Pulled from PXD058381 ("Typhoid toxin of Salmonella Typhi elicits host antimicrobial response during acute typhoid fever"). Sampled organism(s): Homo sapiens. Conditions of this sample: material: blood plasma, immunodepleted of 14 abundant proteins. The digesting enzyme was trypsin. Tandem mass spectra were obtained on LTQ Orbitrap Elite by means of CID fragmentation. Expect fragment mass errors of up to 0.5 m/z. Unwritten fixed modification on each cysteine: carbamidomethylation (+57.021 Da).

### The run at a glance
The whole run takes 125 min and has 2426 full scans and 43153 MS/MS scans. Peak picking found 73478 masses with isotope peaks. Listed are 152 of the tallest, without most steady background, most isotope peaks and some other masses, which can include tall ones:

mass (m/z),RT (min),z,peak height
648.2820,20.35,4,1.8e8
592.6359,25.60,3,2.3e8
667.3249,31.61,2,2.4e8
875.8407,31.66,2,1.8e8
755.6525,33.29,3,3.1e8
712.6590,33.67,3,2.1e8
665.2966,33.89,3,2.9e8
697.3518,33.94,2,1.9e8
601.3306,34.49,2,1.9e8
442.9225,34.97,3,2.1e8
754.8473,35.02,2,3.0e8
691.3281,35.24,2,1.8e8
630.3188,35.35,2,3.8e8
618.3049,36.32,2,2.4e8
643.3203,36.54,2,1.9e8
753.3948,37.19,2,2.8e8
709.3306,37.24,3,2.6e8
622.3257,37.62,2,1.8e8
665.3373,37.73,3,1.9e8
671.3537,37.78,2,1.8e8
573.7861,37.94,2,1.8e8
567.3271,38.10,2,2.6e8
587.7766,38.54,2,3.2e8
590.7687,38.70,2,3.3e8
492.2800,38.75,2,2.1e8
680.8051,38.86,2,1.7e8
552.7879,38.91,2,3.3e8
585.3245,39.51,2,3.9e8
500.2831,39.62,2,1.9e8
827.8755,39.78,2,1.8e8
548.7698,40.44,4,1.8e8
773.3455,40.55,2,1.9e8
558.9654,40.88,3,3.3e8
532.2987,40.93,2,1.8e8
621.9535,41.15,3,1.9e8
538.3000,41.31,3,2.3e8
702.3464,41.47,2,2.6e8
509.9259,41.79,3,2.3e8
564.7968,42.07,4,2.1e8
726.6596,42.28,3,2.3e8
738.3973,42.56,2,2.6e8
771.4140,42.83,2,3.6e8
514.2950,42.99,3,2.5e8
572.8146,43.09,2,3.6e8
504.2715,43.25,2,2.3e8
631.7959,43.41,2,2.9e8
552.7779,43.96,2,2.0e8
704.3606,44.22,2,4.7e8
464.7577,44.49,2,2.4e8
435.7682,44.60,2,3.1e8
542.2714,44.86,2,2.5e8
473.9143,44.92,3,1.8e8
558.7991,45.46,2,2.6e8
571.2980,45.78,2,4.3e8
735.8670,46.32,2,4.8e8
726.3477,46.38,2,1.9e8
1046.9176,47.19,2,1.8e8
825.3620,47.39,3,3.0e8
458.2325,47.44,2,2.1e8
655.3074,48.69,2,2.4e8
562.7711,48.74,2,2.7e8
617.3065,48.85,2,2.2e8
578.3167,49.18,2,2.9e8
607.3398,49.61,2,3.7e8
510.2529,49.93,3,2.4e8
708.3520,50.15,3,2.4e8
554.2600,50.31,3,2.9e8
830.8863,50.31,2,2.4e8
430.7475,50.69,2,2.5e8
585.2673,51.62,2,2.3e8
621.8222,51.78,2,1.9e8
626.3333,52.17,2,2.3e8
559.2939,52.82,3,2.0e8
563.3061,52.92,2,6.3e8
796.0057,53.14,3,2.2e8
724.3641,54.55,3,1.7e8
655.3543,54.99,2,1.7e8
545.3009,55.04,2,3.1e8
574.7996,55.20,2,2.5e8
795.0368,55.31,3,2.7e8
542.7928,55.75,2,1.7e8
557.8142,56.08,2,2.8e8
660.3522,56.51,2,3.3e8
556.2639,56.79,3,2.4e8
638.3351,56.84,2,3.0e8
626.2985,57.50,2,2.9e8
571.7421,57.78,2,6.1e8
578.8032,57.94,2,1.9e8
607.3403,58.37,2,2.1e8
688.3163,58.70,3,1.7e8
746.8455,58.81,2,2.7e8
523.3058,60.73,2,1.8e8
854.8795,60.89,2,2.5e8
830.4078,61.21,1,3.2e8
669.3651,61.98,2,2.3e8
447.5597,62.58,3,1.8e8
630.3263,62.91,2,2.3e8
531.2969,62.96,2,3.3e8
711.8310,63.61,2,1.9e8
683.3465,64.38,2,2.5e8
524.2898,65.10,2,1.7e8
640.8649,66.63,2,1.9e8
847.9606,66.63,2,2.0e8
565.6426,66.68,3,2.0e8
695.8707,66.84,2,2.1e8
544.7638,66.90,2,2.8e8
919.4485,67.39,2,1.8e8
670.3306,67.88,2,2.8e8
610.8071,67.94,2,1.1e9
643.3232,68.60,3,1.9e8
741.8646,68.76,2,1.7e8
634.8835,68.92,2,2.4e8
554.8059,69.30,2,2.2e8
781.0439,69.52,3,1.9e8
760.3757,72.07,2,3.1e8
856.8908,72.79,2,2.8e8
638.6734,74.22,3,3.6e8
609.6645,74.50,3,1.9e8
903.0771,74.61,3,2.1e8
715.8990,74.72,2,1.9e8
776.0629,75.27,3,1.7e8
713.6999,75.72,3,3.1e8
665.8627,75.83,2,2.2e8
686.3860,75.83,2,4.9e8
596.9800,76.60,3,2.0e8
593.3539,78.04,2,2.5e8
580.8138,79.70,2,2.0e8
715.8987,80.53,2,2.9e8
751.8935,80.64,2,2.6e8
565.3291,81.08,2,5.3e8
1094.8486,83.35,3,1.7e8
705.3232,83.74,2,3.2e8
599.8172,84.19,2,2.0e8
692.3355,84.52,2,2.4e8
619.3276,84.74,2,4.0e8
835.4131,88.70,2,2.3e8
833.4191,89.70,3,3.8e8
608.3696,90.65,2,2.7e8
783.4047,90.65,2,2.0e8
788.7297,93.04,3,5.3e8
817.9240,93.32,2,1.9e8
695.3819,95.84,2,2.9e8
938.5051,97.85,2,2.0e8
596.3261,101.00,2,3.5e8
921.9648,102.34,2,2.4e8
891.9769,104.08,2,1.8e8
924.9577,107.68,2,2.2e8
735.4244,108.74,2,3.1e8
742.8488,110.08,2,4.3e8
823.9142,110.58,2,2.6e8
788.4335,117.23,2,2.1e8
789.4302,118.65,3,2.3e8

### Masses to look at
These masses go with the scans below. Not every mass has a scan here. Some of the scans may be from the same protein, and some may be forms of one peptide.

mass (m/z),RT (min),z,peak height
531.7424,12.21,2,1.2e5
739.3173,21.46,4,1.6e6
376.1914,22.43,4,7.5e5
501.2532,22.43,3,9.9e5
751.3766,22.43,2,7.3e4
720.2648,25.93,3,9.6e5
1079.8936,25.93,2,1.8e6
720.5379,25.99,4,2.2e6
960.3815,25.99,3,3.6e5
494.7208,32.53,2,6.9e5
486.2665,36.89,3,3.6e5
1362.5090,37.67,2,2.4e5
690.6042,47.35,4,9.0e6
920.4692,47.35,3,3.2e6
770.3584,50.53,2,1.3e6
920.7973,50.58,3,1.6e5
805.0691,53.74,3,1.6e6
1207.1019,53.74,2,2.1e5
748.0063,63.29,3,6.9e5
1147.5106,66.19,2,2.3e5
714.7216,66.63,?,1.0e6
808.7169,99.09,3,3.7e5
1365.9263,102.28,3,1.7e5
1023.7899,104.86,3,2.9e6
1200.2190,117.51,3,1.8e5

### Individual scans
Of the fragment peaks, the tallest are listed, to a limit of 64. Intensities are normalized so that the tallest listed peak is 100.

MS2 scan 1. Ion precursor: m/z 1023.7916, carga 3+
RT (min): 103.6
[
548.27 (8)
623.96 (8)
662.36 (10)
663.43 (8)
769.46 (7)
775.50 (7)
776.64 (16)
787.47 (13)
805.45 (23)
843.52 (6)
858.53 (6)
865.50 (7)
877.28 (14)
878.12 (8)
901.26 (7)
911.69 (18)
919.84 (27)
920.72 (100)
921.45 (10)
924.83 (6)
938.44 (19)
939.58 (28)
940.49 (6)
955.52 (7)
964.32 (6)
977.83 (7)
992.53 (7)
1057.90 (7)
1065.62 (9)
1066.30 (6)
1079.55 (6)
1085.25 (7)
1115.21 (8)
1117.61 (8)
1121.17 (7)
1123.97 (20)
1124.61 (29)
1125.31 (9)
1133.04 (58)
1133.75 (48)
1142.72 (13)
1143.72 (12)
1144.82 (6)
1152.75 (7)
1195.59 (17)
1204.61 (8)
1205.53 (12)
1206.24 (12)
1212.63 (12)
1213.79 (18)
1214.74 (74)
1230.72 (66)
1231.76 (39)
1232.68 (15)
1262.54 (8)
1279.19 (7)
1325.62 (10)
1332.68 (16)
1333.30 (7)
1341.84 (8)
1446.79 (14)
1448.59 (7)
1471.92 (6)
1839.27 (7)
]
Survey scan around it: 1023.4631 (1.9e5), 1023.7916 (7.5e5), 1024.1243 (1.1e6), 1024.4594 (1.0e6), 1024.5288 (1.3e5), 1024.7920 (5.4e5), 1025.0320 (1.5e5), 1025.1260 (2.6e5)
Proposed sequence: YTTFEYPNTISFSCN(+0.98)TGFYLNGADSAK
Probability correct: 0.70
Alternative assignments: YTTFEYPN(+0.98)TISFSCNTGFYLNGADSAK (0.10)
These differ only in where the modification sits.
Peak identities under the best match: {"548.27": "y6", "662.36": "y7", "775.50": "y8", "776.64": "b13(2+)", "787.47": "b6-18", "805.45": "b6", "877.28": "y16(2+)", "911.69": "y17-18(2+)", "920.72": "y17(2+)", "921.45": "y9-17", "938.44": "y9", "955.52": "b16-18(2+)", "1117.61": "b9", "1133.04": "y21(2+)", "1142.72": "y11", "1195.59": "b20-18(2+)", "1204.61": "b20(2+)", "1212.63": "b10-18", "1213.79": "b10-17", "1214.74": "y22(2+)", "1230.72": "b10", "1231.76": "b10 iso1", "1279.19": "y23(2+)", "1325.62": "b23(2+)", "1446.79": "b12-18"}

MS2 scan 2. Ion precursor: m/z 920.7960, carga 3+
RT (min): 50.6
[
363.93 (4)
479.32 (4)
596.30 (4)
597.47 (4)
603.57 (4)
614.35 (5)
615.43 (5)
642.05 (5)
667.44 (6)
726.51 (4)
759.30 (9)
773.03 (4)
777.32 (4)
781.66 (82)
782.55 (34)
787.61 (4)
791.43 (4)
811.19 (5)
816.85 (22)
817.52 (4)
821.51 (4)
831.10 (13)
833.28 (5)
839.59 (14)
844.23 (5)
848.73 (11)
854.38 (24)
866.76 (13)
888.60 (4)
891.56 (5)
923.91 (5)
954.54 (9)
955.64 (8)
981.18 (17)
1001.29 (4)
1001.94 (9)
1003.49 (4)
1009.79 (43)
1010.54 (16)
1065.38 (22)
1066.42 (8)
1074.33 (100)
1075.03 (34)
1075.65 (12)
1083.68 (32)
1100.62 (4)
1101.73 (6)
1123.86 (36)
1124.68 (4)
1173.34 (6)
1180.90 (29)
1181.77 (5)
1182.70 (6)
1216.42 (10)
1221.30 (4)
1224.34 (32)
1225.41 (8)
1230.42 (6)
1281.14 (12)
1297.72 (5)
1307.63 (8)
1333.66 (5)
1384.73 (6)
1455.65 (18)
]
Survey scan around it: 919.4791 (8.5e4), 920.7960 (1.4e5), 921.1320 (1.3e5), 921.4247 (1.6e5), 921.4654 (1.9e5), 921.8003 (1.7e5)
Proposed sequence: SLLSNVEGDNAVPMQHNN(+0.98)RPTQPLK
Probability correct: 0.90
Alternative assignments: none found
Peak identities: {"596.30": "b6-18", "603.57": "y10(2+)", "614.35": "b6", "781.66": "y13(2+)", "816.85": "y22(3+)", "821.51": "y7-18", "831.10": "y14(2+)", "839.59": "y7", "854.38": "y23(3+)", "866.76": "y15(2+)", "954.54": "y8", "981.18": "y17(2+)", "1009.79": "y18(2+)", "1065.38": "y19-18(2+) or y19-17(2+)", "1074.33": "y19(2+)", "1100.62": "b11", "1123.86": "y20(2+)", "1180.90": "y21(2+)", "1224.34": "y22(2+)", "1307.63": "b24(2+)", "1333.66": "y11"}

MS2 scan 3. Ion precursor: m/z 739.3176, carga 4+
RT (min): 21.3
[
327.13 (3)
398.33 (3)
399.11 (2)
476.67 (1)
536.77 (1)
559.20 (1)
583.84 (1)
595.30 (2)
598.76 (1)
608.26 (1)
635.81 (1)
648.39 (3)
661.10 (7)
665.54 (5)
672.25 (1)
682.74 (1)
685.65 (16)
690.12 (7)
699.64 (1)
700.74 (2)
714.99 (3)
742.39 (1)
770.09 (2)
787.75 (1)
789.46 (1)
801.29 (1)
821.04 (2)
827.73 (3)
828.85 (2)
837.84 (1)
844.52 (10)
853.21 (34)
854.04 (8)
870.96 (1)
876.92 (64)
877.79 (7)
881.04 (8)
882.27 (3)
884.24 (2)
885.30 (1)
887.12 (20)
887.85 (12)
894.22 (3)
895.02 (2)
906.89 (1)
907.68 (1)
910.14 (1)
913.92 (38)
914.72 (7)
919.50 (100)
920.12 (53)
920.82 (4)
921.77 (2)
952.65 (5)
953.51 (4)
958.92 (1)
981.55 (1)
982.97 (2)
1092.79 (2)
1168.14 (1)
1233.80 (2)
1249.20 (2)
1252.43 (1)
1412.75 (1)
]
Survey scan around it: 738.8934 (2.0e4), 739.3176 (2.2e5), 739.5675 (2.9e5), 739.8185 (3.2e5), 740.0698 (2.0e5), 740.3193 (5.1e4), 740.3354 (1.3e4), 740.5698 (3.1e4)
Proposed sequence: no confident match

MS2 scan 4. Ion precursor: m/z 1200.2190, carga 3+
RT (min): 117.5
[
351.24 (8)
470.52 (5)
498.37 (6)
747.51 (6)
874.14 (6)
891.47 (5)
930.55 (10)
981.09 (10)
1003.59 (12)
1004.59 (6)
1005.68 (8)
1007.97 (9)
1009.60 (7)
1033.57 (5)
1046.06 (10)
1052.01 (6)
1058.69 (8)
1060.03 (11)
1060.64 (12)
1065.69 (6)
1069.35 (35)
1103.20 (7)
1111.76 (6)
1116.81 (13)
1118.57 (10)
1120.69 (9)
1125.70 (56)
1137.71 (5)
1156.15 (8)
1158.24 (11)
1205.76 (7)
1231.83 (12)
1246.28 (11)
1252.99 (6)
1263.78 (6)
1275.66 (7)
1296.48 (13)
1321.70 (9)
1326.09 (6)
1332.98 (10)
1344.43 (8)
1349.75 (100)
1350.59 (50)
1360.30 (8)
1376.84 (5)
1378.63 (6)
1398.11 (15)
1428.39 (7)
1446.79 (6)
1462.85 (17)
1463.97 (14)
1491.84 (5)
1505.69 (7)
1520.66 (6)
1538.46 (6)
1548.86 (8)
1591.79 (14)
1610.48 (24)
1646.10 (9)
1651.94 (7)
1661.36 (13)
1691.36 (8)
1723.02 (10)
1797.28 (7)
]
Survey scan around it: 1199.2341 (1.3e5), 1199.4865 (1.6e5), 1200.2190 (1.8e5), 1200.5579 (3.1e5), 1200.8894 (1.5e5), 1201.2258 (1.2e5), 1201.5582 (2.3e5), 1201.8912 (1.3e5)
Proposed sequence: MRKDDIMLDEGMLQSLMELPDQYNYGMYAK
Probability correct: 0.90
Alternative assignments: none found
Peak identities: {"1003.59": "b8", "1009.60": "y8", "1060.03": "b18-18(2+)", "1069.35": "b18(2+)", "1116.81": "b19-18(2+)", "1118.57": "b9", "1120.69": "y9-17", "1125.70": "b19(2+)", "1137.71": "y9", "1231.83": "b21(2+)", "1349.75": "y11", "1350.59": "y11 iso1", "1462.85": "y12", "1463.97": "y12 iso1", "1548.86": "b13", "1591.79": "y13", "1691.36": "b28(2+)", "1723.02": "y14"}

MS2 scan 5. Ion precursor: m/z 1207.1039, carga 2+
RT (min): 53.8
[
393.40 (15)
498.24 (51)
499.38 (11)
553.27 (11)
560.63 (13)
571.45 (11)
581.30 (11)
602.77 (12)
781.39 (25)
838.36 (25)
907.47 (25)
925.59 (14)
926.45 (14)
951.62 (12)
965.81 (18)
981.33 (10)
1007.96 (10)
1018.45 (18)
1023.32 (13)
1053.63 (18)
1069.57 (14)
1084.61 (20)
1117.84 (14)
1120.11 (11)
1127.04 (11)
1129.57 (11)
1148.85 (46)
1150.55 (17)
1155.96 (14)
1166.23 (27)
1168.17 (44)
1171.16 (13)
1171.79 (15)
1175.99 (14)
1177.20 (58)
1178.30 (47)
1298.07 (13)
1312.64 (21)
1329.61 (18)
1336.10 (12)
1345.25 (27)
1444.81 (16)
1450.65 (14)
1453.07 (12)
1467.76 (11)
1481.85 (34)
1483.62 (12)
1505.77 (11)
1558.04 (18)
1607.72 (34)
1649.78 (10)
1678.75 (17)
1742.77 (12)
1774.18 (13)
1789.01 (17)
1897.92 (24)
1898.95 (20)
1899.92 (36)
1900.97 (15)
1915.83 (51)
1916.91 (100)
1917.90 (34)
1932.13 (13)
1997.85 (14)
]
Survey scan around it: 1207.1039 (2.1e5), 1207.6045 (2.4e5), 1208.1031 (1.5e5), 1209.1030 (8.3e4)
Proposed sequence: RLIDQYGTHYLQSGSLGGEYR
Probability correct: 0.90
Alternative assignments: none found
Peak identities: {"498.24": "b4", "499.38": "b4 iso1", "581.30": "y5", "781.39": "y7", "838.36": "y8", "907.47": "y9-18", "1084.61": "b9", "1120.11": "b20(2+) or y20-18(2+)", "1312.64": "y12-17", "1329.61": "y12", "1607.72": "y15-17", "1897.92": "y17-18", "1898.95": "y17-18 iso1", "1915.83": "y17"}

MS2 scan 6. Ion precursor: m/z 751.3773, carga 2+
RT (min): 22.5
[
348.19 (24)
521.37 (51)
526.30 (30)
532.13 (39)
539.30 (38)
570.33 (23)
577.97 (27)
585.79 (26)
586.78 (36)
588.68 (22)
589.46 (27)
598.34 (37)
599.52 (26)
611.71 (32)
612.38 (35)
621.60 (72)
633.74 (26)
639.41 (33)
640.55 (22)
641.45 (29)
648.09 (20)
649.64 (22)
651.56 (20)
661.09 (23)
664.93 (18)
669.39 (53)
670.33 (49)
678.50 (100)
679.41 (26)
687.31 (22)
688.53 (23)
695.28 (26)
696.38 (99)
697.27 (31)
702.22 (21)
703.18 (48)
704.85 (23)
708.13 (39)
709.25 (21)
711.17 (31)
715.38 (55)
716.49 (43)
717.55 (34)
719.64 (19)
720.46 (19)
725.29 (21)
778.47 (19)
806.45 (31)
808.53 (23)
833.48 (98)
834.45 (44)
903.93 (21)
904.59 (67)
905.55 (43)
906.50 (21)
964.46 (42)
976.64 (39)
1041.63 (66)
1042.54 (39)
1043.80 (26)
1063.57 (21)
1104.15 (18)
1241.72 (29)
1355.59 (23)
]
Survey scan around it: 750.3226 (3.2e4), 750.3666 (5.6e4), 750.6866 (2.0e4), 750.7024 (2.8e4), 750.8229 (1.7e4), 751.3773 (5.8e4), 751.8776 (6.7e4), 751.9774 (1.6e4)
Proposed sequence: PYSLHAHGLSYEK
Probability correct: 0.99
Alternative assignments: none found
Peak identities: {"348.19": "b3", "521.37": "y9(2+)", "526.30": "y4", "570.33": "a5", "577.97": "y10(2+)", "598.34": "b5", "621.60": "y11(2+)", "639.41": "y5", "641.45": "a6", "669.39": "b6", "678.50": "b12(2+)", "696.38": "y6", "697.27": "y6 iso1", "703.18": "y12(2+)", "778.47": "a7", "806.45": "b7", "833.48": "y7", "834.45": "y7 iso1", "904.59": "y8", "905.55": "y8 iso1", "976.64": "b9", "1041.63": "y9", "1042.54": "y9 iso1", "1063.57": "b10", "1241.72": "y11", "1355.59": "b12"}

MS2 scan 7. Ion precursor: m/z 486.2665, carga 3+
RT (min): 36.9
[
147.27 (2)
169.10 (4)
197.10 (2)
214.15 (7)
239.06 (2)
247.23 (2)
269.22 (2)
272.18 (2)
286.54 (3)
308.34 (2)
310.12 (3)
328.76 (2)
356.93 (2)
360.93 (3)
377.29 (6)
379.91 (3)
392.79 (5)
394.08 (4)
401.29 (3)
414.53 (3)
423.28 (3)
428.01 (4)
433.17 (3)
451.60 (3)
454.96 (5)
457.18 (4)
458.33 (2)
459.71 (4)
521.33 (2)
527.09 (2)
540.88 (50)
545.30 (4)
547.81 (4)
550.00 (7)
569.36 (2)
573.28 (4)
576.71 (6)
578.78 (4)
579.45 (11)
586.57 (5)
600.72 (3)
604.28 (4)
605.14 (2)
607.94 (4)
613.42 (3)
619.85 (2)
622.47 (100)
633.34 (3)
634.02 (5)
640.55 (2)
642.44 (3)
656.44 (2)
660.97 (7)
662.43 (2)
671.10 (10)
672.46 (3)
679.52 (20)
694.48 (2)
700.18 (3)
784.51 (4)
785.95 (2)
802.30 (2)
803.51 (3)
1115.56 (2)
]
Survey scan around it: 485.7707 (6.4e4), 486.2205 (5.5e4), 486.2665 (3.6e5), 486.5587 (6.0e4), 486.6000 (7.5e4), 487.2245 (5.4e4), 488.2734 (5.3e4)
Proposed sequence: VNYPAKPTLYYK
Probability correct: 0.99
Alternative assignments: none found
Peak identities: {"214.15": "b2", "377.29": "b3", "392.79": "y6(2+)", "540.88": "y9(2+)", "545.30": "b5", "569.36": "y4-17", "622.47": "y10(2+)", "671.10": "y11-17(2+)", "679.52": "y11(2+)", "784.51": "y6"}

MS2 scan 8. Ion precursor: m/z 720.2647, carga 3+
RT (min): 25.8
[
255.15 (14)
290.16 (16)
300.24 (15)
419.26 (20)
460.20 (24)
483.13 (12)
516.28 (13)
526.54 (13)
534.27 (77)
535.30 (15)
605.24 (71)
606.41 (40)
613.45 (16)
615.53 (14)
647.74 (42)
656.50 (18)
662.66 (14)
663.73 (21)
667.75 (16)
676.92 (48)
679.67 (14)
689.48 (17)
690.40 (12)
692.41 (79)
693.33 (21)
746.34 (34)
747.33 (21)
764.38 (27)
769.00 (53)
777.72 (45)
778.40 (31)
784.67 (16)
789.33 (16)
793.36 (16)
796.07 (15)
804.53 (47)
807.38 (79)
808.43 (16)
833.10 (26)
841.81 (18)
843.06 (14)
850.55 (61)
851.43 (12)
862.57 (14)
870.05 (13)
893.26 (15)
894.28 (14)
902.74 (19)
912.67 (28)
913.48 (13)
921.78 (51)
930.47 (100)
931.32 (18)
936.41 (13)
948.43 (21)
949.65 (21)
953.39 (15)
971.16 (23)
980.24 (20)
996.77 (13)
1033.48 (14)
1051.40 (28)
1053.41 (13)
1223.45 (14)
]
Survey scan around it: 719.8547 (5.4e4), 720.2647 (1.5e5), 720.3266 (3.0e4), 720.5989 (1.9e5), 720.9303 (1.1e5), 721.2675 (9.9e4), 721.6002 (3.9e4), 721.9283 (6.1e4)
Proposed sequence: SLVCNGDSDCDEDSADEDR
Probability correct: 0.99
Alternative assignments: none found
Peak identities: {"290.16": "y2", "300.24": "b3", "419.26": "y3", "460.20": "b4", "516.28": "y4-18", "526.54": "y9(2+)", "534.27": "y4", "535.30": "y4 iso1", "605.24": "y5", "663.73": "y11(2+)", "667.75": "b12-18(2+)", "676.92": "b12(2+)", "692.41": "y6", "693.33": "y6 iso1", "746.34": "b7", "747.33": "b7 iso1", "769.00": "b14-18(2+)", "777.72": "b14(2+)", "789.33": "y7-18", "793.36": "y14(2+)", "804.53": "b15-18(2+)", "807.38": "y7", "808.43": "y7 iso1", "850.55": "y15(2+)", "930.47": "y16(2+)", "936.41": "y8", "948.43": "b9", "1051.40": "y9", "1223.45": "b11"}

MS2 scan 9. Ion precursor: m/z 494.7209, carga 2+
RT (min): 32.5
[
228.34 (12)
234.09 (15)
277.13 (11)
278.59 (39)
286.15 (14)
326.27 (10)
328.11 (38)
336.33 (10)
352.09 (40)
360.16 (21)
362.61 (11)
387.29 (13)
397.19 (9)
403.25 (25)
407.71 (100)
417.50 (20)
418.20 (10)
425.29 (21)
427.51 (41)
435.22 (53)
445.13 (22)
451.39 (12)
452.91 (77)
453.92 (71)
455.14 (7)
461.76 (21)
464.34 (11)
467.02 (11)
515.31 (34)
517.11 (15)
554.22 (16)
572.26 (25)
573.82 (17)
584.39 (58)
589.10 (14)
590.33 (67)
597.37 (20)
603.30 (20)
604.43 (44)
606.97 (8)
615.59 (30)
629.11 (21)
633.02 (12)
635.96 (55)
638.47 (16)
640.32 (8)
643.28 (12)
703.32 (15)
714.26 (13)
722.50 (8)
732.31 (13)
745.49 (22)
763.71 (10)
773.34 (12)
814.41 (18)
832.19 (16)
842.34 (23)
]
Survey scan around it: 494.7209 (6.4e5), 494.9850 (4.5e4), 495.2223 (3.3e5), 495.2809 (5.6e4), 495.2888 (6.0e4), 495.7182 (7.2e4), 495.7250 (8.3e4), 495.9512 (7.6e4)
Proposed sequence: VGEMHCQK
Probability correct: 0.99
Alternative assignments: none found
Peak identities: {"286.15": "b3", "352.09": "y5(2+)", "418.20": "y3-17", "435.22": "y3", "554.22": "b5", "572.26": "y4", "703.32": "y5", "714.26": "b6", "832.19": "y6", "842.34": "b7"}

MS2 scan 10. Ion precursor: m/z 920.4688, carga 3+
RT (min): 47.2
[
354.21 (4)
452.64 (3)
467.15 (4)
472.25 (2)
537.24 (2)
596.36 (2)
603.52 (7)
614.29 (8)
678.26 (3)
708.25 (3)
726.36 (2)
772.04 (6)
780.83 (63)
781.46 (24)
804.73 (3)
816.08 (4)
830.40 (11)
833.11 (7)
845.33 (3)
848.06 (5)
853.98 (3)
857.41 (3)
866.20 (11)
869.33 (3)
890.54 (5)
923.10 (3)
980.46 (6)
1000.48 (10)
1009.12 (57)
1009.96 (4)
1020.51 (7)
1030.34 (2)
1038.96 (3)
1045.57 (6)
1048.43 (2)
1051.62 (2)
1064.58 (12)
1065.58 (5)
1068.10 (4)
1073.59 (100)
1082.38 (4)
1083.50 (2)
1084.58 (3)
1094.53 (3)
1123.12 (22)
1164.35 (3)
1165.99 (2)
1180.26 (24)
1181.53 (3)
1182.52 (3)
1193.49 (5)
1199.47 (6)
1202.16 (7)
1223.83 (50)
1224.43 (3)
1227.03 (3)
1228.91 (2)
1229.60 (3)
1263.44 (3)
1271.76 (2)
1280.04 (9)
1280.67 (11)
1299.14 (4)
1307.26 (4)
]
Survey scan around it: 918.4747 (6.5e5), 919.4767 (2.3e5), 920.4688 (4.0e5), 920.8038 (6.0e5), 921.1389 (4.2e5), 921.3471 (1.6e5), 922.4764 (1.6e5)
Proposed sequence: SLLSNVEGDNAVPMQHNNRPTQPLK
Probability correct: 0.99
Alternative assignments: none found
Peak identities: {"596.36": "b6-18", "614.29": "b6", "726.36": "b7-17", "780.83": "y13(2+)", "830.40": "y14(2+)", "866.20": "y15(2+)", "923.10": "y16(2+)", "980.46": "y17(2+)", "1000.48": "y18-17(2+) or y18-18(2+)", "1009.12": "y18(2+)", "1038.96": "b19(2+)", "1064.58": "y19-18(2+)", "1073.59": "y19(2+)", "1123.12": "y20(2+)", "1180.26": "y21(2+)", "1199.47": "b12", "1202.16": "b22(2+)", "1223.83": "y22(2+)", "1280.04": "y23(2+)", "1307.26": "b24(2+)"}

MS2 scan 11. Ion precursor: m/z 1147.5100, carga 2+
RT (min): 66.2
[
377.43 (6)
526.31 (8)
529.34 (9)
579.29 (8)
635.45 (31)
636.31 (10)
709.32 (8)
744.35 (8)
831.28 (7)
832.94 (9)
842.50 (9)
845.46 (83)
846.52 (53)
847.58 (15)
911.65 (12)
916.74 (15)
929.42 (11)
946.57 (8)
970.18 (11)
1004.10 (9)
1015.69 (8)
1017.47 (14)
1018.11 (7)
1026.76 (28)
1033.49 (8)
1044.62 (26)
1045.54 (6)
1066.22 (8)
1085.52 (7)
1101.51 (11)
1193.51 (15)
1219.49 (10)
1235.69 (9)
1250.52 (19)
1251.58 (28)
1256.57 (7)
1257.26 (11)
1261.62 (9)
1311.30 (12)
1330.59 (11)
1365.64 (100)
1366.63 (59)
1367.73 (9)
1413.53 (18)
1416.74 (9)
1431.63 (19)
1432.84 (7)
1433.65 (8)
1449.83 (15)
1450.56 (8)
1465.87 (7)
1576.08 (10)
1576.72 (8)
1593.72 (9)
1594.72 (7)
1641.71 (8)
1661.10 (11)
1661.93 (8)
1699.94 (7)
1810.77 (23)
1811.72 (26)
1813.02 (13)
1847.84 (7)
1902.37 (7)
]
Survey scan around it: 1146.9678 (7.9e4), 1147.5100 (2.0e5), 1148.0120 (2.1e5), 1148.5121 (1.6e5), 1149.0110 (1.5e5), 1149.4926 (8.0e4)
Proposed sequence: LELQGCEVN(+0.98)GCSTPLGMENGK
Probability correct: 0.99
Alternative assignments: none found
Peak identities: {"635.45": "y6", "636.31": "y6 iso1", "845.46": "y8", "846.52": "y8 iso1", "911.65": "b8-18", "929.42": "b8", "946.57": "y9", "970.18": "y18(2+)", "1015.69": "y10-18", "1026.76": "y19(2+)", "1033.49": "y10", "1044.62": "b9", "1045.54": "b9 iso1", "1101.51": "b10", "1193.51": "y11", "1250.52": "y12", "1261.62": "b11", "1330.59": "b12-18", "1365.64": "y13", "1366.63": "y13 iso1", "1431.63": "b13-18", "1449.83": "b13", "1576.72": "y15-17", "1593.72": "y15", "1594.72": "y15 iso1", "1641.71": "b15-18", "1699.94": "b16-17", "1810.77": "y17", "1811.72": "y17 iso1", "1847.84": "b17"}

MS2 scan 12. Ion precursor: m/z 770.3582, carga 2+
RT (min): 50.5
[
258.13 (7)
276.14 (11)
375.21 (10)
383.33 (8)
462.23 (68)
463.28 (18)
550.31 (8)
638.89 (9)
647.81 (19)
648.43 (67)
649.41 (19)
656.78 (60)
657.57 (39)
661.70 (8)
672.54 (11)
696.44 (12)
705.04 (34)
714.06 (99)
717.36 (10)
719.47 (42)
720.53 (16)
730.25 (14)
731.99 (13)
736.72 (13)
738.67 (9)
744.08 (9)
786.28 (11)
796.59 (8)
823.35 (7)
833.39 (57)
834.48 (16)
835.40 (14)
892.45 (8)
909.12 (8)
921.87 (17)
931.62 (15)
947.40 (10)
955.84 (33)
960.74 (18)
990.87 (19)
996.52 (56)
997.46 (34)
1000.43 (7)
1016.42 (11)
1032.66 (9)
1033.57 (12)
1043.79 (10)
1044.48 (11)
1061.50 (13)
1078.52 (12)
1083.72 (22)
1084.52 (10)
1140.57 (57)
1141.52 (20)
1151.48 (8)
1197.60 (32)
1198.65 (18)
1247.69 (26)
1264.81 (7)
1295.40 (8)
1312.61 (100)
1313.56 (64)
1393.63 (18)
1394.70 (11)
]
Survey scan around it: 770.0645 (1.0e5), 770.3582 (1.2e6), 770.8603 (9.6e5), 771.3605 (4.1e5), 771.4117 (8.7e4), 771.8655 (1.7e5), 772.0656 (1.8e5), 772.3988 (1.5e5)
Proposed sequence: LNN(+0.98)GGSYNAWSVEK
Probability correct: 0.90
Alternative assignments: none found
Peak identities: {"258.13": "y2-18", "276.14": "y2", "375.21": "y3", "383.33": "b4-17", "462.23": "y4", "463.28": "y4 iso1", "648.43": "y5", "649.41": "y5 iso1", "656.78": "y12(2+)", "705.04": "y13-18(2+)", "714.06": "y13(2+)", "719.47": "y6", "720.53": "y6 iso1", "833.39": "y7", "834.48": "y7 iso1", "892.45": "b9", "996.52": "y8", "997.46": "y8 iso1", "1061.50": "b10-17", "1078.52": "b10", "1140.57": "y10", "1141.52": "y10 iso1", "1197.60": "y11", "1198.65": "y11 iso1", "1312.61": "y12", "1313.56": "y12 iso1", "1393.63": "b13", "1394.70": "b13 iso1"}

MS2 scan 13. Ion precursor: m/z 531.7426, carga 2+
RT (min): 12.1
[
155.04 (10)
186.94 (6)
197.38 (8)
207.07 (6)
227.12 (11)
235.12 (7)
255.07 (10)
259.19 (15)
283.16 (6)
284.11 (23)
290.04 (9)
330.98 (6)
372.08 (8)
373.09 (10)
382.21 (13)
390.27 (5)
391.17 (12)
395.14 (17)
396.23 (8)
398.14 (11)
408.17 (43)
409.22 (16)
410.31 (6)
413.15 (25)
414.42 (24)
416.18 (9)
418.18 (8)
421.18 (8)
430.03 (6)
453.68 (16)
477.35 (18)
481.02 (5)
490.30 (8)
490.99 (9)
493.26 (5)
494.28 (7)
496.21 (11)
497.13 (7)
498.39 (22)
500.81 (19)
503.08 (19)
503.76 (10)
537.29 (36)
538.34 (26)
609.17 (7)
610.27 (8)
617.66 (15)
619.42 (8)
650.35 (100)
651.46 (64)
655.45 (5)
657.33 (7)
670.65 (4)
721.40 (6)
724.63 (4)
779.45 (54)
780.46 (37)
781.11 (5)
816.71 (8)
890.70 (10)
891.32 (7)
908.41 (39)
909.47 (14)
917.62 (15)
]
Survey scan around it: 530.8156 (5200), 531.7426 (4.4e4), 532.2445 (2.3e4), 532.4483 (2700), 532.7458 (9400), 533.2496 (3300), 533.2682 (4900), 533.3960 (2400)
Proposed sequence: GPEEIECTK
Probability correct: 0.99
Alternative assignments: none found
Peak identities: {"155.04": "b2", "284.11": "b3", "391.17": "y3-17", "395.14": "b4-18", "408.17": "y3", "409.22": "y3 iso1", "413.15": "b4", "494.28": "y8-18(2+)", "537.29": "y4", "650.35": "y5", "655.45": "b6", "779.45": "y6", "891.32": "y7-17", "908.41": "y7", "909.47": "y7 iso1"}

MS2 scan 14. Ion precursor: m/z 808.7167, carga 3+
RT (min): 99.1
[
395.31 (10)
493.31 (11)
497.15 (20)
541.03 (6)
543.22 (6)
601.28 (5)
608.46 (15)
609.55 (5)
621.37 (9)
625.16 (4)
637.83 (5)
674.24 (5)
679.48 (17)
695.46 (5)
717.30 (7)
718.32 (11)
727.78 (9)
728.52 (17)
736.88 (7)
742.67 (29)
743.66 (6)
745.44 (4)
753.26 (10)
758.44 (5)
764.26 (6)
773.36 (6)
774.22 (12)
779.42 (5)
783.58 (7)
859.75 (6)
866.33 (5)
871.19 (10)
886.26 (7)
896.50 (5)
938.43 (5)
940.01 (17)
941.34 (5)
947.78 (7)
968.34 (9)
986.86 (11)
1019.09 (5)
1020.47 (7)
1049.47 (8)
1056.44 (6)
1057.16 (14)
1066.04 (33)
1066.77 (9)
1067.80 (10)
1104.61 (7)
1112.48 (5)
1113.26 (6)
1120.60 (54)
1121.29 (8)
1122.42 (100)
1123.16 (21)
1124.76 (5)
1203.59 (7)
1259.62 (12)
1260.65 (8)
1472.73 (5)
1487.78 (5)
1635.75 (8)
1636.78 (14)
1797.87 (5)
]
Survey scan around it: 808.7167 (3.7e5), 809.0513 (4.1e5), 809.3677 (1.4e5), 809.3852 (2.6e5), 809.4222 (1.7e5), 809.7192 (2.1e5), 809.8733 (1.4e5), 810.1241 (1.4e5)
Proposed sequence: LSLDTDARFGHGSDYSRQQN(+0.98)R
Probability correct: 0.15
Alternative assignments: LSLDTDARFGHGSDYSRQQ(+0.98)NR (0.10); LSLDTDARFGHGSDYSRQ(+0.98)QNR (0.10)
These differ only in where the modification sits.
Peak identities under the best match: {"395.31": "y6(2+)", "679.48": "b13(2+)", "727.78": "b14-18(2+)", "736.88": "b14(2+)", "940.01": "b17(2+)", "1049.47": "y8-18", "1067.80": "b19(2+) or y8", "1112.48": "y19(2+)", "1472.73": "b14", "1635.75": "b15"}

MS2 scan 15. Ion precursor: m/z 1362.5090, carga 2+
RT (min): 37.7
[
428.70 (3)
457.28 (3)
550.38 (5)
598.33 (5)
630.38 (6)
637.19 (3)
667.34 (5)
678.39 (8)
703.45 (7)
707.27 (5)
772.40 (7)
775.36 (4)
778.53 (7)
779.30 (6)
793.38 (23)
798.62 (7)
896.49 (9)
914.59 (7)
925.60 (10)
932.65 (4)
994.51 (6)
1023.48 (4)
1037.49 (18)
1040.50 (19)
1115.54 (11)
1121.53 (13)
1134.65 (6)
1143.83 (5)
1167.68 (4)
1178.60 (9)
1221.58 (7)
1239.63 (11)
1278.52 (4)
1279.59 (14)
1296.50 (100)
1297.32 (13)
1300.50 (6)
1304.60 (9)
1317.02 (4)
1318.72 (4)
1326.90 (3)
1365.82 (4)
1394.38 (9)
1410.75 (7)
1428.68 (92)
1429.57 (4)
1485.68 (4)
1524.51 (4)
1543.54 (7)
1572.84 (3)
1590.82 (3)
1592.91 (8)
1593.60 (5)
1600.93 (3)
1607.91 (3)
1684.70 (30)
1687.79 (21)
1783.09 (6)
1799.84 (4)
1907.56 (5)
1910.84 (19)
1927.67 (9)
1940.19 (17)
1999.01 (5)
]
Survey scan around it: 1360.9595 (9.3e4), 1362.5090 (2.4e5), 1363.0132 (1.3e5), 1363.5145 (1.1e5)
Proposed sequence: HLVCN(+0.98)GDQDCLDGSDEDDCEDVR
Probability correct: 0.80
Alternative assignments: none found
Peak identities: {"678.39": "y5", "775.36": "y6-18", "793.38": "y6", "925.60": "b8", "1023.48": "b9-17", "1037.49": "y8", "1040.50": "b9", "1221.58": "y10-18", "1239.63": "y10", "1278.52": "y11-18", "1279.59": "y11-17", "1296.50": "y11", "1297.32": "y11 iso1", "1410.75": "b12-18", "1428.68": "b12", "1429.57": "b12 iso1", "1485.68": "b13", "1572.84": "b14", "1684.70": "y14", "1687.79": "b15", "1910.84": "y16-17", "1927.67": "y16"}

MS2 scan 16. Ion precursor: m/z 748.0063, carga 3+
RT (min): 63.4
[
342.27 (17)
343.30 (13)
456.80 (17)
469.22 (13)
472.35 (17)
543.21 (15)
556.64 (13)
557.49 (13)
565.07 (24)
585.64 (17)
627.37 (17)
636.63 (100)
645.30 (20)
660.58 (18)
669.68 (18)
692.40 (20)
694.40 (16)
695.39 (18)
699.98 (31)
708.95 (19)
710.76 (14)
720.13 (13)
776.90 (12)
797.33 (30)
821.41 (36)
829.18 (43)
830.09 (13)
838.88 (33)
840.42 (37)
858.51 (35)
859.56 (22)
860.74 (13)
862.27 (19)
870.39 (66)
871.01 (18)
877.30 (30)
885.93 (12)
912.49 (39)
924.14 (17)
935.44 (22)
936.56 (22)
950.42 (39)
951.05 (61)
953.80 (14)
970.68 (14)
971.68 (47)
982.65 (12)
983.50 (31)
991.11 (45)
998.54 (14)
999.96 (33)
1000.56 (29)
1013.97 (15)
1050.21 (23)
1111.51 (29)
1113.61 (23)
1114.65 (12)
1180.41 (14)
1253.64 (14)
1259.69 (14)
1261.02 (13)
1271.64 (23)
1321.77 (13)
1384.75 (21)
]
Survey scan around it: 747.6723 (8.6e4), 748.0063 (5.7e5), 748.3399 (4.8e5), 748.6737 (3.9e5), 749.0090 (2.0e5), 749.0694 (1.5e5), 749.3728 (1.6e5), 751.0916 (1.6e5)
Proposed sequence: (+27.99)-KCSYTEDAQCIDGTIEVPK
Probability correct: 0.55
Alternative assignments: KCS(+27.99)YTEDAQCIDGTIEVPK (0.15); K(+27.99)CSYTEDAQCIDGTIEVPK (0.10); KCSYT(+27.99)EDAQCIDGTIEVPK (0.05)
These differ only in where the modification sits.
Peak identities under the best match: {"343.30": "y3", "456.80": "b7(2+)", "472.35": "y4", "556.64": "b9(2+)", "627.37": "b10-18(2+)", "636.63": "b10(2+)", "797.33": "b6", "838.88": "y15(2+)", "858.51": "y8", "859.56": "y8 iso1", "885.93": "b15(2+)", "912.49": "b7", "950.42": "b16(2+)", "971.68": "y9", "983.50": "b8", "991.11": "b17-18(2+)", "999.96": "b17(2+)", "1111.51": "b9", "1259.69": "y11", "1271.64": "b10", "1384.75": "b11"}

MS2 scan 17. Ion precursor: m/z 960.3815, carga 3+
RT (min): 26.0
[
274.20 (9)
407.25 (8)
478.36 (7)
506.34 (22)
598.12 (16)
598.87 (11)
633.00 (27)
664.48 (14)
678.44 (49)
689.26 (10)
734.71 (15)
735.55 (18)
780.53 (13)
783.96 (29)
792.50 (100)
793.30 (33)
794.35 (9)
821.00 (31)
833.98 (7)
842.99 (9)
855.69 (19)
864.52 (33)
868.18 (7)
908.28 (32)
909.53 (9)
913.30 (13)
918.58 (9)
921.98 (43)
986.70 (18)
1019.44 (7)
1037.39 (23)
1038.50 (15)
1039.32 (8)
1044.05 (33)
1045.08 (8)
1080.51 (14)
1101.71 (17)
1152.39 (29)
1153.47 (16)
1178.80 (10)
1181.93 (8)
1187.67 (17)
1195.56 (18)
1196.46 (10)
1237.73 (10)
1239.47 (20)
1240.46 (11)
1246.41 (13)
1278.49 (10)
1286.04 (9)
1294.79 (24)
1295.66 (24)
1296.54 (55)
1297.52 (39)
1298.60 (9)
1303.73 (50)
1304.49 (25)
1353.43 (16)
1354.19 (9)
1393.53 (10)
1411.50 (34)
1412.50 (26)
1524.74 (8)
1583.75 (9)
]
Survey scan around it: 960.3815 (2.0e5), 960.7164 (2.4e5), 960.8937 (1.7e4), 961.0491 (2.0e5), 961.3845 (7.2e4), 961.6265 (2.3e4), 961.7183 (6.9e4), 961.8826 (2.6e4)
Proposed sequence: RHLVCNGDQDCLDGSDEDDCEDVR
Probability correct: 0.99
Alternative assignments: none found
Peak identities: {"274.20": "y2", "407.25": "b3", "478.36": "a4", "506.34": "b4", "678.44": "y5 or b11(2+)", "734.71": "b12(2+) or b19(3+)", "780.53": "b6", "792.50": "b13(2+)", "793.30": "y6", "794.35": "y6 iso1", "821.00": "b14(2+)", "833.98": "y14-18(2+)", "842.99": "y14(2+)", "864.52": "b15(2+)", "908.28": "y7", "921.98": "b16(2+)", "986.70": "b17(2+)", "1019.44": "y8-18", "1037.39": "y8", "1038.50": "y8 iso1", "1044.05": "b18(2+)", "1080.51": "b9", "1101.71": "b19(2+)", "1152.39": "y9", "1153.47": "y9 iso1", "1181.93": "b20(2+)", "1187.67": "y20(2+)", "1195.56": "b10", "1196.46": "b10 iso1", "1239.47": "y10", "1240.46": "y10 iso1", "1246.41": "b21(2+)", "1278.49": "y11-18", "1296.54": "y11", "1297.52": "y11 iso1", "1303.73": "b22(2+)", "1393.53": "y12-18", "1411.50": "y12", "1412.50": "y12 iso1", "1524.74": "y13", "1583.75": "b13"}

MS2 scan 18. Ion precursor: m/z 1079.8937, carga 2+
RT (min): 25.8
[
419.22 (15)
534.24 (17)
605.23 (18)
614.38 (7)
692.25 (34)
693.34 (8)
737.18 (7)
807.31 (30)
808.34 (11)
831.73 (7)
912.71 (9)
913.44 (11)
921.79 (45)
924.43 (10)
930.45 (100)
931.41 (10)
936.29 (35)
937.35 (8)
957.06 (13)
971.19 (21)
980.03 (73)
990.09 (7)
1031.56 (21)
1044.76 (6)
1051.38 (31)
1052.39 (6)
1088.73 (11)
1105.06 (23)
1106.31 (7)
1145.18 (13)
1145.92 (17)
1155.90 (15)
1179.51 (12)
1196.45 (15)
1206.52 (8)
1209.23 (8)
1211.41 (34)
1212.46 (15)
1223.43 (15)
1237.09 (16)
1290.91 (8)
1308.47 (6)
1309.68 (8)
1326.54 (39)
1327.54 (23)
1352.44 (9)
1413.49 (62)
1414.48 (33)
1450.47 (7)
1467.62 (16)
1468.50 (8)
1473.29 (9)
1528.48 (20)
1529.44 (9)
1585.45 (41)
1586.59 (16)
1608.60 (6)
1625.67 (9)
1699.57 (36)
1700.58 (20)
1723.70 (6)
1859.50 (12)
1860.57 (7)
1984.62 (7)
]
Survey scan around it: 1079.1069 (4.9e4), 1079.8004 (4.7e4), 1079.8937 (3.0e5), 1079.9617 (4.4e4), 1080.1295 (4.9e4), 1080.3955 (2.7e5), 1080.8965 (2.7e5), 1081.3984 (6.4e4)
Same neutral mass as scan 8, in a different charge state and at about the same time. The peaks in common include scan 8's y3, y4, y5, y6, y7, y8, y9 and y16(2+).
Proposed sequence: SLVCNGDSDCDEDSADEDR
Probability correct: 0.99
Alternative assignments: none found
Peak identities: {"419.22": "y3", "534.24": "y4", "605.23": "y5", "614.38": "b6-17", "692.25": "y6", "693.34": "y6 iso1", "807.31": "y7", "808.34": "y7 iso1", "930.45": "y16(2+)", "936.29": "y8", "937.35": "y8 iso1", "980.03": "y17(2+)", "1051.38": "y9", "1052.39": "y9 iso1", "1211.41": "y10", "1212.46": "y10 iso1", "1223.43": "b11", "1308.47": "y11-18", "1326.54": "y11", "1327.54": "y11 iso1", "1352.44": "b12", "1413.49": "y12", "1414.48": "y12 iso1", "1450.47": "b13-17", "1467.62": "b13", "1468.50": "b13 iso1", "1528.48": "y13", "1529.44": "y13 iso1", "1585.45": "y14", "1586.59": "y14 iso1", "1608.60": "b15-17", "1625.67": "b15", "1699.57": "y15", "1700.58": "y15 iso1", "1723.70": "b16-17", "1859.50": "y16", "1860.57": "y16 iso1", "1984.62": "b18"}

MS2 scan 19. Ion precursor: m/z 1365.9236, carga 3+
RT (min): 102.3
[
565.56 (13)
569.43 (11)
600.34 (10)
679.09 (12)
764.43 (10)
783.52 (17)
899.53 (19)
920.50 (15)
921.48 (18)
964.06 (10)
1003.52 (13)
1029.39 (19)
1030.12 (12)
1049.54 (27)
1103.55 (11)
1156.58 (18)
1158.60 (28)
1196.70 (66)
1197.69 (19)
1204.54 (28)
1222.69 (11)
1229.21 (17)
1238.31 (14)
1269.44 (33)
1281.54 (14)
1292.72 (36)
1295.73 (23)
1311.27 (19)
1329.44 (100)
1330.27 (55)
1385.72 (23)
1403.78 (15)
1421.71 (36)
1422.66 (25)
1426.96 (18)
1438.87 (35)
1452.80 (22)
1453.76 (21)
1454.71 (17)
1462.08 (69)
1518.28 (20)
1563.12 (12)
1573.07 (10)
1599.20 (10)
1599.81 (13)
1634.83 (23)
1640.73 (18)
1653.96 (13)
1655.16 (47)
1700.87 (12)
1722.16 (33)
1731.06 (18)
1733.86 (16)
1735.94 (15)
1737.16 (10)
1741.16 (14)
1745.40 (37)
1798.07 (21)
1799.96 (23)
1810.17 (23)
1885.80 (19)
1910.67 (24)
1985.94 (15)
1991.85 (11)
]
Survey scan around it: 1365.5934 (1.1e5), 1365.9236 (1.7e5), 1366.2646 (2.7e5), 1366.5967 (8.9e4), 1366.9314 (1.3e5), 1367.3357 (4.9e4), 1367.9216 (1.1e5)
Proposed sequence: QYWEYQFQHQPSQ(+0.98)EECEGSSLSAVFEHFAMMQR
Probability correct: 0.40
Alternative assignments: QYWEYQFQHQPSQEECEGSSLSAVFEHFAMMQR via the M+1 peak (0.25); QYWEYQFQHQ(+0.98)PSQEECEGSSLSAVFEHFAMMQR (0.15); QYWEYQ(+0.98)FQHQPSQEECEGSSLSAVFEHFAMMQR (0.05)
Peak identities under the best match: {"600.34": "y16(3+)", "783.52": "y6", "899.53": "y16(2+)", "920.50": "y7", "964.06": "y17(2+)", "1049.54": "y8", "1156.58": "b8-17", "1196.70": "y9", "1197.69": "y9 iso1", "1281.54": "y22(2+)", "1292.72": "b9-18", "1295.73": "y10", "1329.44": "y23(2+)", "1421.71": "b10-17", "1422.66": "b10-17 iso1", "1438.87": "b10", "1453.76": "y12", "1454.71": "y12 iso1", "1462.08": "y25(2+)", "1599.81": "y27(2+)", "1653.96": "y14", "1731.06": "b28(2+)", "1733.86": "b13-18", "1745.40": "y29(2+)", "1798.07": "y16", "1810.17": "y30(2+)", "1991.85": "b15-18"}

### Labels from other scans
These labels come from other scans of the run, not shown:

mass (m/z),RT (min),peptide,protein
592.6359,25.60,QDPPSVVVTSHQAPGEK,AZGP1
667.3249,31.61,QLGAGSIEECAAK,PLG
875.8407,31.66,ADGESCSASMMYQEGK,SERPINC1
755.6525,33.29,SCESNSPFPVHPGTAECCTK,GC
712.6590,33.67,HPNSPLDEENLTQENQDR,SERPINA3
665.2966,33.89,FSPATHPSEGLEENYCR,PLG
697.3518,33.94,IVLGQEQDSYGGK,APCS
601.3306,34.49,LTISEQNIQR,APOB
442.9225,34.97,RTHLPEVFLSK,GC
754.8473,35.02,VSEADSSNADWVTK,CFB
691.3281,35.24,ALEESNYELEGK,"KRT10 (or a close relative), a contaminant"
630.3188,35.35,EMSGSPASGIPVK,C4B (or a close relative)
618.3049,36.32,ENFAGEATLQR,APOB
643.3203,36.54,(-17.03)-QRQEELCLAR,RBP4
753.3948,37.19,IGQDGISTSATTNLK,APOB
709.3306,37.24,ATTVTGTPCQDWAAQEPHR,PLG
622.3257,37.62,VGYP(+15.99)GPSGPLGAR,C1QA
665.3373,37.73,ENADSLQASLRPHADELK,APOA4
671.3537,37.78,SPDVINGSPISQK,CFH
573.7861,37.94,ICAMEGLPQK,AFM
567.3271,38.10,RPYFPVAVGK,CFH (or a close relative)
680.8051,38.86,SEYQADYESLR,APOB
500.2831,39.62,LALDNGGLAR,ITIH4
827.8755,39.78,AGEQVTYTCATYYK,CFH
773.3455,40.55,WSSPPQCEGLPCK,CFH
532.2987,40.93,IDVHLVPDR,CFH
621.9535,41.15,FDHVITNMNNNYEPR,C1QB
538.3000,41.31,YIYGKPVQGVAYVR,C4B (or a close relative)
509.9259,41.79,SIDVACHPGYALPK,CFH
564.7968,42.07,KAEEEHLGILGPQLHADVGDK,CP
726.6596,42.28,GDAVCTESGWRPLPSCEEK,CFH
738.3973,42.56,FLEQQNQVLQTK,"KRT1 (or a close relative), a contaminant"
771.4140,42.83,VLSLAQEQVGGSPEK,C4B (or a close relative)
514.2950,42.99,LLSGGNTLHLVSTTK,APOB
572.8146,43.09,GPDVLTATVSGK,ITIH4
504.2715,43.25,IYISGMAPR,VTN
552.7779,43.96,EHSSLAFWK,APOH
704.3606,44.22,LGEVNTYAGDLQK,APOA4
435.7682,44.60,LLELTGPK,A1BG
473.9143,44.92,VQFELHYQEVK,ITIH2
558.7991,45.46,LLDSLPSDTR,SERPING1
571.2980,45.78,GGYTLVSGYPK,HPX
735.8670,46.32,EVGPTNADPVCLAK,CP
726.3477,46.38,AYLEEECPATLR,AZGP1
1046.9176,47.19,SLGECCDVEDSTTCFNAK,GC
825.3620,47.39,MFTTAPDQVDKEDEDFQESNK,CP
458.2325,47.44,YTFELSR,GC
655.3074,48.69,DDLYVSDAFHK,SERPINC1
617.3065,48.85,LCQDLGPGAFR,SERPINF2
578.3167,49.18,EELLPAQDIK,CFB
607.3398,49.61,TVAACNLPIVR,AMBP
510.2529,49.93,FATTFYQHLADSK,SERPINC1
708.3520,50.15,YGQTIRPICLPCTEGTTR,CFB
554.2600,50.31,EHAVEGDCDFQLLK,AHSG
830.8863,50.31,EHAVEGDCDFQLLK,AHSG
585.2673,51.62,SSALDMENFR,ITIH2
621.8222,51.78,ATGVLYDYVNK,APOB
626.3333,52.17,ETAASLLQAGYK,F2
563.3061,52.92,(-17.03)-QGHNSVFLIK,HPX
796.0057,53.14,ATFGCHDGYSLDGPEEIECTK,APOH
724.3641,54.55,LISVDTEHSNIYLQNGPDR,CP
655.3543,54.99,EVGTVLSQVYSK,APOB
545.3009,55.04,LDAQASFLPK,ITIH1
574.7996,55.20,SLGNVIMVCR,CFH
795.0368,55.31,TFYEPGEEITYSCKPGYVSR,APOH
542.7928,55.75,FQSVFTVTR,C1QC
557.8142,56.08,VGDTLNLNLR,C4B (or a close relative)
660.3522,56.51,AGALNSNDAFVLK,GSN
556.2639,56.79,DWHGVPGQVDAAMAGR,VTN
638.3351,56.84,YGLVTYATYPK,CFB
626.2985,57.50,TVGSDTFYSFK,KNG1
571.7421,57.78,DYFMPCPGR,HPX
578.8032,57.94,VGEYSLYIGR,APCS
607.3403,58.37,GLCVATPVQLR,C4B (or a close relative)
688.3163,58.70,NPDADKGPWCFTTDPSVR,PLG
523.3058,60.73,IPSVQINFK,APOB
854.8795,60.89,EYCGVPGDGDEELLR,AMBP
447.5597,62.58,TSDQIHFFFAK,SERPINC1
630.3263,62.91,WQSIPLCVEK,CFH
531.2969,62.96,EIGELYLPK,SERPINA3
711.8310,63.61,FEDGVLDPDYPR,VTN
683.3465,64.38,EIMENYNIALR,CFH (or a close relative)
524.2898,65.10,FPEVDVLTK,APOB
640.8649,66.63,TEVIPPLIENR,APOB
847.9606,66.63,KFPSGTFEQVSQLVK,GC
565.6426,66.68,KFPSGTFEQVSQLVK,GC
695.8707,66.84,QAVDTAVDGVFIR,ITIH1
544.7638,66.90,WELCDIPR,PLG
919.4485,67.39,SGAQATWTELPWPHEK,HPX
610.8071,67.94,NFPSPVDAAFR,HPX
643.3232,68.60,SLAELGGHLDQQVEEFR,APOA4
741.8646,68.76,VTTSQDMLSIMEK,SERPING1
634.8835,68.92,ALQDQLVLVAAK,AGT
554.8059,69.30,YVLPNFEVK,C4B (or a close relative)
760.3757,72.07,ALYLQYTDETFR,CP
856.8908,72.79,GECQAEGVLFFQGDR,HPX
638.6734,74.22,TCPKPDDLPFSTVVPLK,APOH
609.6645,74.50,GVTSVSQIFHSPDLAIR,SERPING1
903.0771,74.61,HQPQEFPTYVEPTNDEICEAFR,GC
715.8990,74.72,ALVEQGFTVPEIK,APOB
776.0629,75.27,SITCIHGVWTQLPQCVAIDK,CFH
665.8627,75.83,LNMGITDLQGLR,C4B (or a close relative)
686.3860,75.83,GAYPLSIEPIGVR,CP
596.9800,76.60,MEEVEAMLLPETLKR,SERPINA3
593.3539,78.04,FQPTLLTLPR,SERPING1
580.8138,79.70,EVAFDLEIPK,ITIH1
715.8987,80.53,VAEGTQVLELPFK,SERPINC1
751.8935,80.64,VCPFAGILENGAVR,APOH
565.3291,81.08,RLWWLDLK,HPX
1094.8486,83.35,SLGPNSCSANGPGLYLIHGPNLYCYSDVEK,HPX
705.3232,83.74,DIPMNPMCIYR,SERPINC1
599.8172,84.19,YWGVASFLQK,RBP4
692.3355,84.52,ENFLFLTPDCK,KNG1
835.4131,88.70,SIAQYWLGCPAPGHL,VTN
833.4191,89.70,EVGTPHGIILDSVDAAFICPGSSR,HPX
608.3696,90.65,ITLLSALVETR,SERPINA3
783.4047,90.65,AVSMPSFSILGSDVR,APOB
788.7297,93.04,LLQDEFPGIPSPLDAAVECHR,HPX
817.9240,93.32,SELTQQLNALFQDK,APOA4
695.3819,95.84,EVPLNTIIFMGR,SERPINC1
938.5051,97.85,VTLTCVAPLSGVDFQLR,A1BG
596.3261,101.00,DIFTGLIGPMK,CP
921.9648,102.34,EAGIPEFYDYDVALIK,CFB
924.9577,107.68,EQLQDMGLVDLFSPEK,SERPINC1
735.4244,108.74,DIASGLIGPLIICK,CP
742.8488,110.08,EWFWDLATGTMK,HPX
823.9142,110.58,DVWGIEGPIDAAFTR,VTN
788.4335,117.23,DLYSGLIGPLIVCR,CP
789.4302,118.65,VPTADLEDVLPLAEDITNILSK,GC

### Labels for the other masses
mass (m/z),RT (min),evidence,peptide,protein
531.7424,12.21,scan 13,GPEEIECTK,APOH
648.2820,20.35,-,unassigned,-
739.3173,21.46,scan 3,unassigned,-
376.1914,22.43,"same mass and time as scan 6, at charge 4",PYSLHAHGLSYEK,F5
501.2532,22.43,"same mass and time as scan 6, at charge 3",PYSLHAHGLSYEK,F5
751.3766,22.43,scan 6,PYSLHAHGLSYEK,F5
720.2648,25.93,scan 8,SLVCNGDSDCDEDSADEDR,C7
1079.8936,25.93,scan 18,SLVCNGDSDCDEDSADEDR,C7
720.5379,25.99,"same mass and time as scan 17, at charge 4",RHLVCNGDQDCLDGSDEDDCEDVR,C8A
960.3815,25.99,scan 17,RHLVCNGDQDCLDGSDEDDCEDVR,C8A
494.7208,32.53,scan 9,VGEMHCQK,C7
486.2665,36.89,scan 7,VNYPAKPTLYYK,APOH
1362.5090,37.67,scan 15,HLVCN(+0.98)GDQDCLDGSDEDDCEDVR (uncertain),"C8A, if the peptide is right"
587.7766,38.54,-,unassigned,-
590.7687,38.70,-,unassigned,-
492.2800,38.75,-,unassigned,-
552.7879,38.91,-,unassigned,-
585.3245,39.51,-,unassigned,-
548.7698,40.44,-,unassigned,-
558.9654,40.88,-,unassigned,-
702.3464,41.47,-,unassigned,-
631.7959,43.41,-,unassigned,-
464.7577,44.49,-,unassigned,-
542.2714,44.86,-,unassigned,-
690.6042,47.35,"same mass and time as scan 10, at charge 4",SLLSNVEGDNAVPMQHNNRPTQPLK,CA1
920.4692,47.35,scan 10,SLLSNVEGDNAVPMQHNNRPTQPLK,CA1
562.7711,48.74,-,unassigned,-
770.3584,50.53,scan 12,LNN(+0.98)GGSYNAWSVEK,F5
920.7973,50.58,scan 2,SLLSNVEGDNAVPMQHNN(+0.98)RPTQPLK,CA1
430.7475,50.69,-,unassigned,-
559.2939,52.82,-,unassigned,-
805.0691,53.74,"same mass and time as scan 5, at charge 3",RLIDQYGTHYLQSGSLGGEYR,C7
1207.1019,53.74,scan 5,RLIDQYGTHYLQSGSLGGEYR,C7
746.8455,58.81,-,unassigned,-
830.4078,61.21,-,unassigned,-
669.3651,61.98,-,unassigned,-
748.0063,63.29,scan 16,(+27.99)-KCSYTEDAQCIDGTIEVPK (site uncertain),APOH
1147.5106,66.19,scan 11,LELQGCEVN(+0.98)GCSTPLGMENGK,F5
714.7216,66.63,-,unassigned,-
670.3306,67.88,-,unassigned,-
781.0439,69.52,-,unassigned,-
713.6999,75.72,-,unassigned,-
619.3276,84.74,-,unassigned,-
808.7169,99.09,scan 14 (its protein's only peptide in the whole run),LSLDTDARFGHGSDYSRQQN(+0.98)R (only a guess),"SLTM, if the peptide is right (rests on one peptide)"
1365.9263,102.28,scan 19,QYWEYQFQHQPSQ(+0.98)EECEGSSLSAVFEHFAMMQR (modification uncertain),VTN
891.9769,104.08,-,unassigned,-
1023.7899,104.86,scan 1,YTTFEYPNTISFSCN(+0.98)TGFYLNGADSAK (uncertain),"APOH, if the peptide is right"
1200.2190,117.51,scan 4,MRKDDIMLDEGMLQSLMELPDQYNYGMYAK,C8A

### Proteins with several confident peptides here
- Scans 4 and 17: 2 peptides of Complement component C8 alpha chain (C8A, P07357). These scans cover residues 111-134 and 303-332 of its 584 residues. Scan 15 may belong here too.
- Scans 5, 8, 9 and 18: 3 peptides of Complement component C7 (C7, P10643). These scans cover residues 100-118, 294-314 and 621-628 of its 843 residues.
- Scans 6, 11 and 12: 3 peptides of Coagulation factor V (F5, P12259). These scans cover residues 1667-1679, 1939-1952 and 2056-2076 of its 2224 residues.
- Scans 7, 13 and 16: 3 peptides of Beta-2-glycoprotein 1 (APOH, P02749). These scans cover residues 216-227, 242-250 and 306-324 of its 345 residues. Scan 1 may belong here too.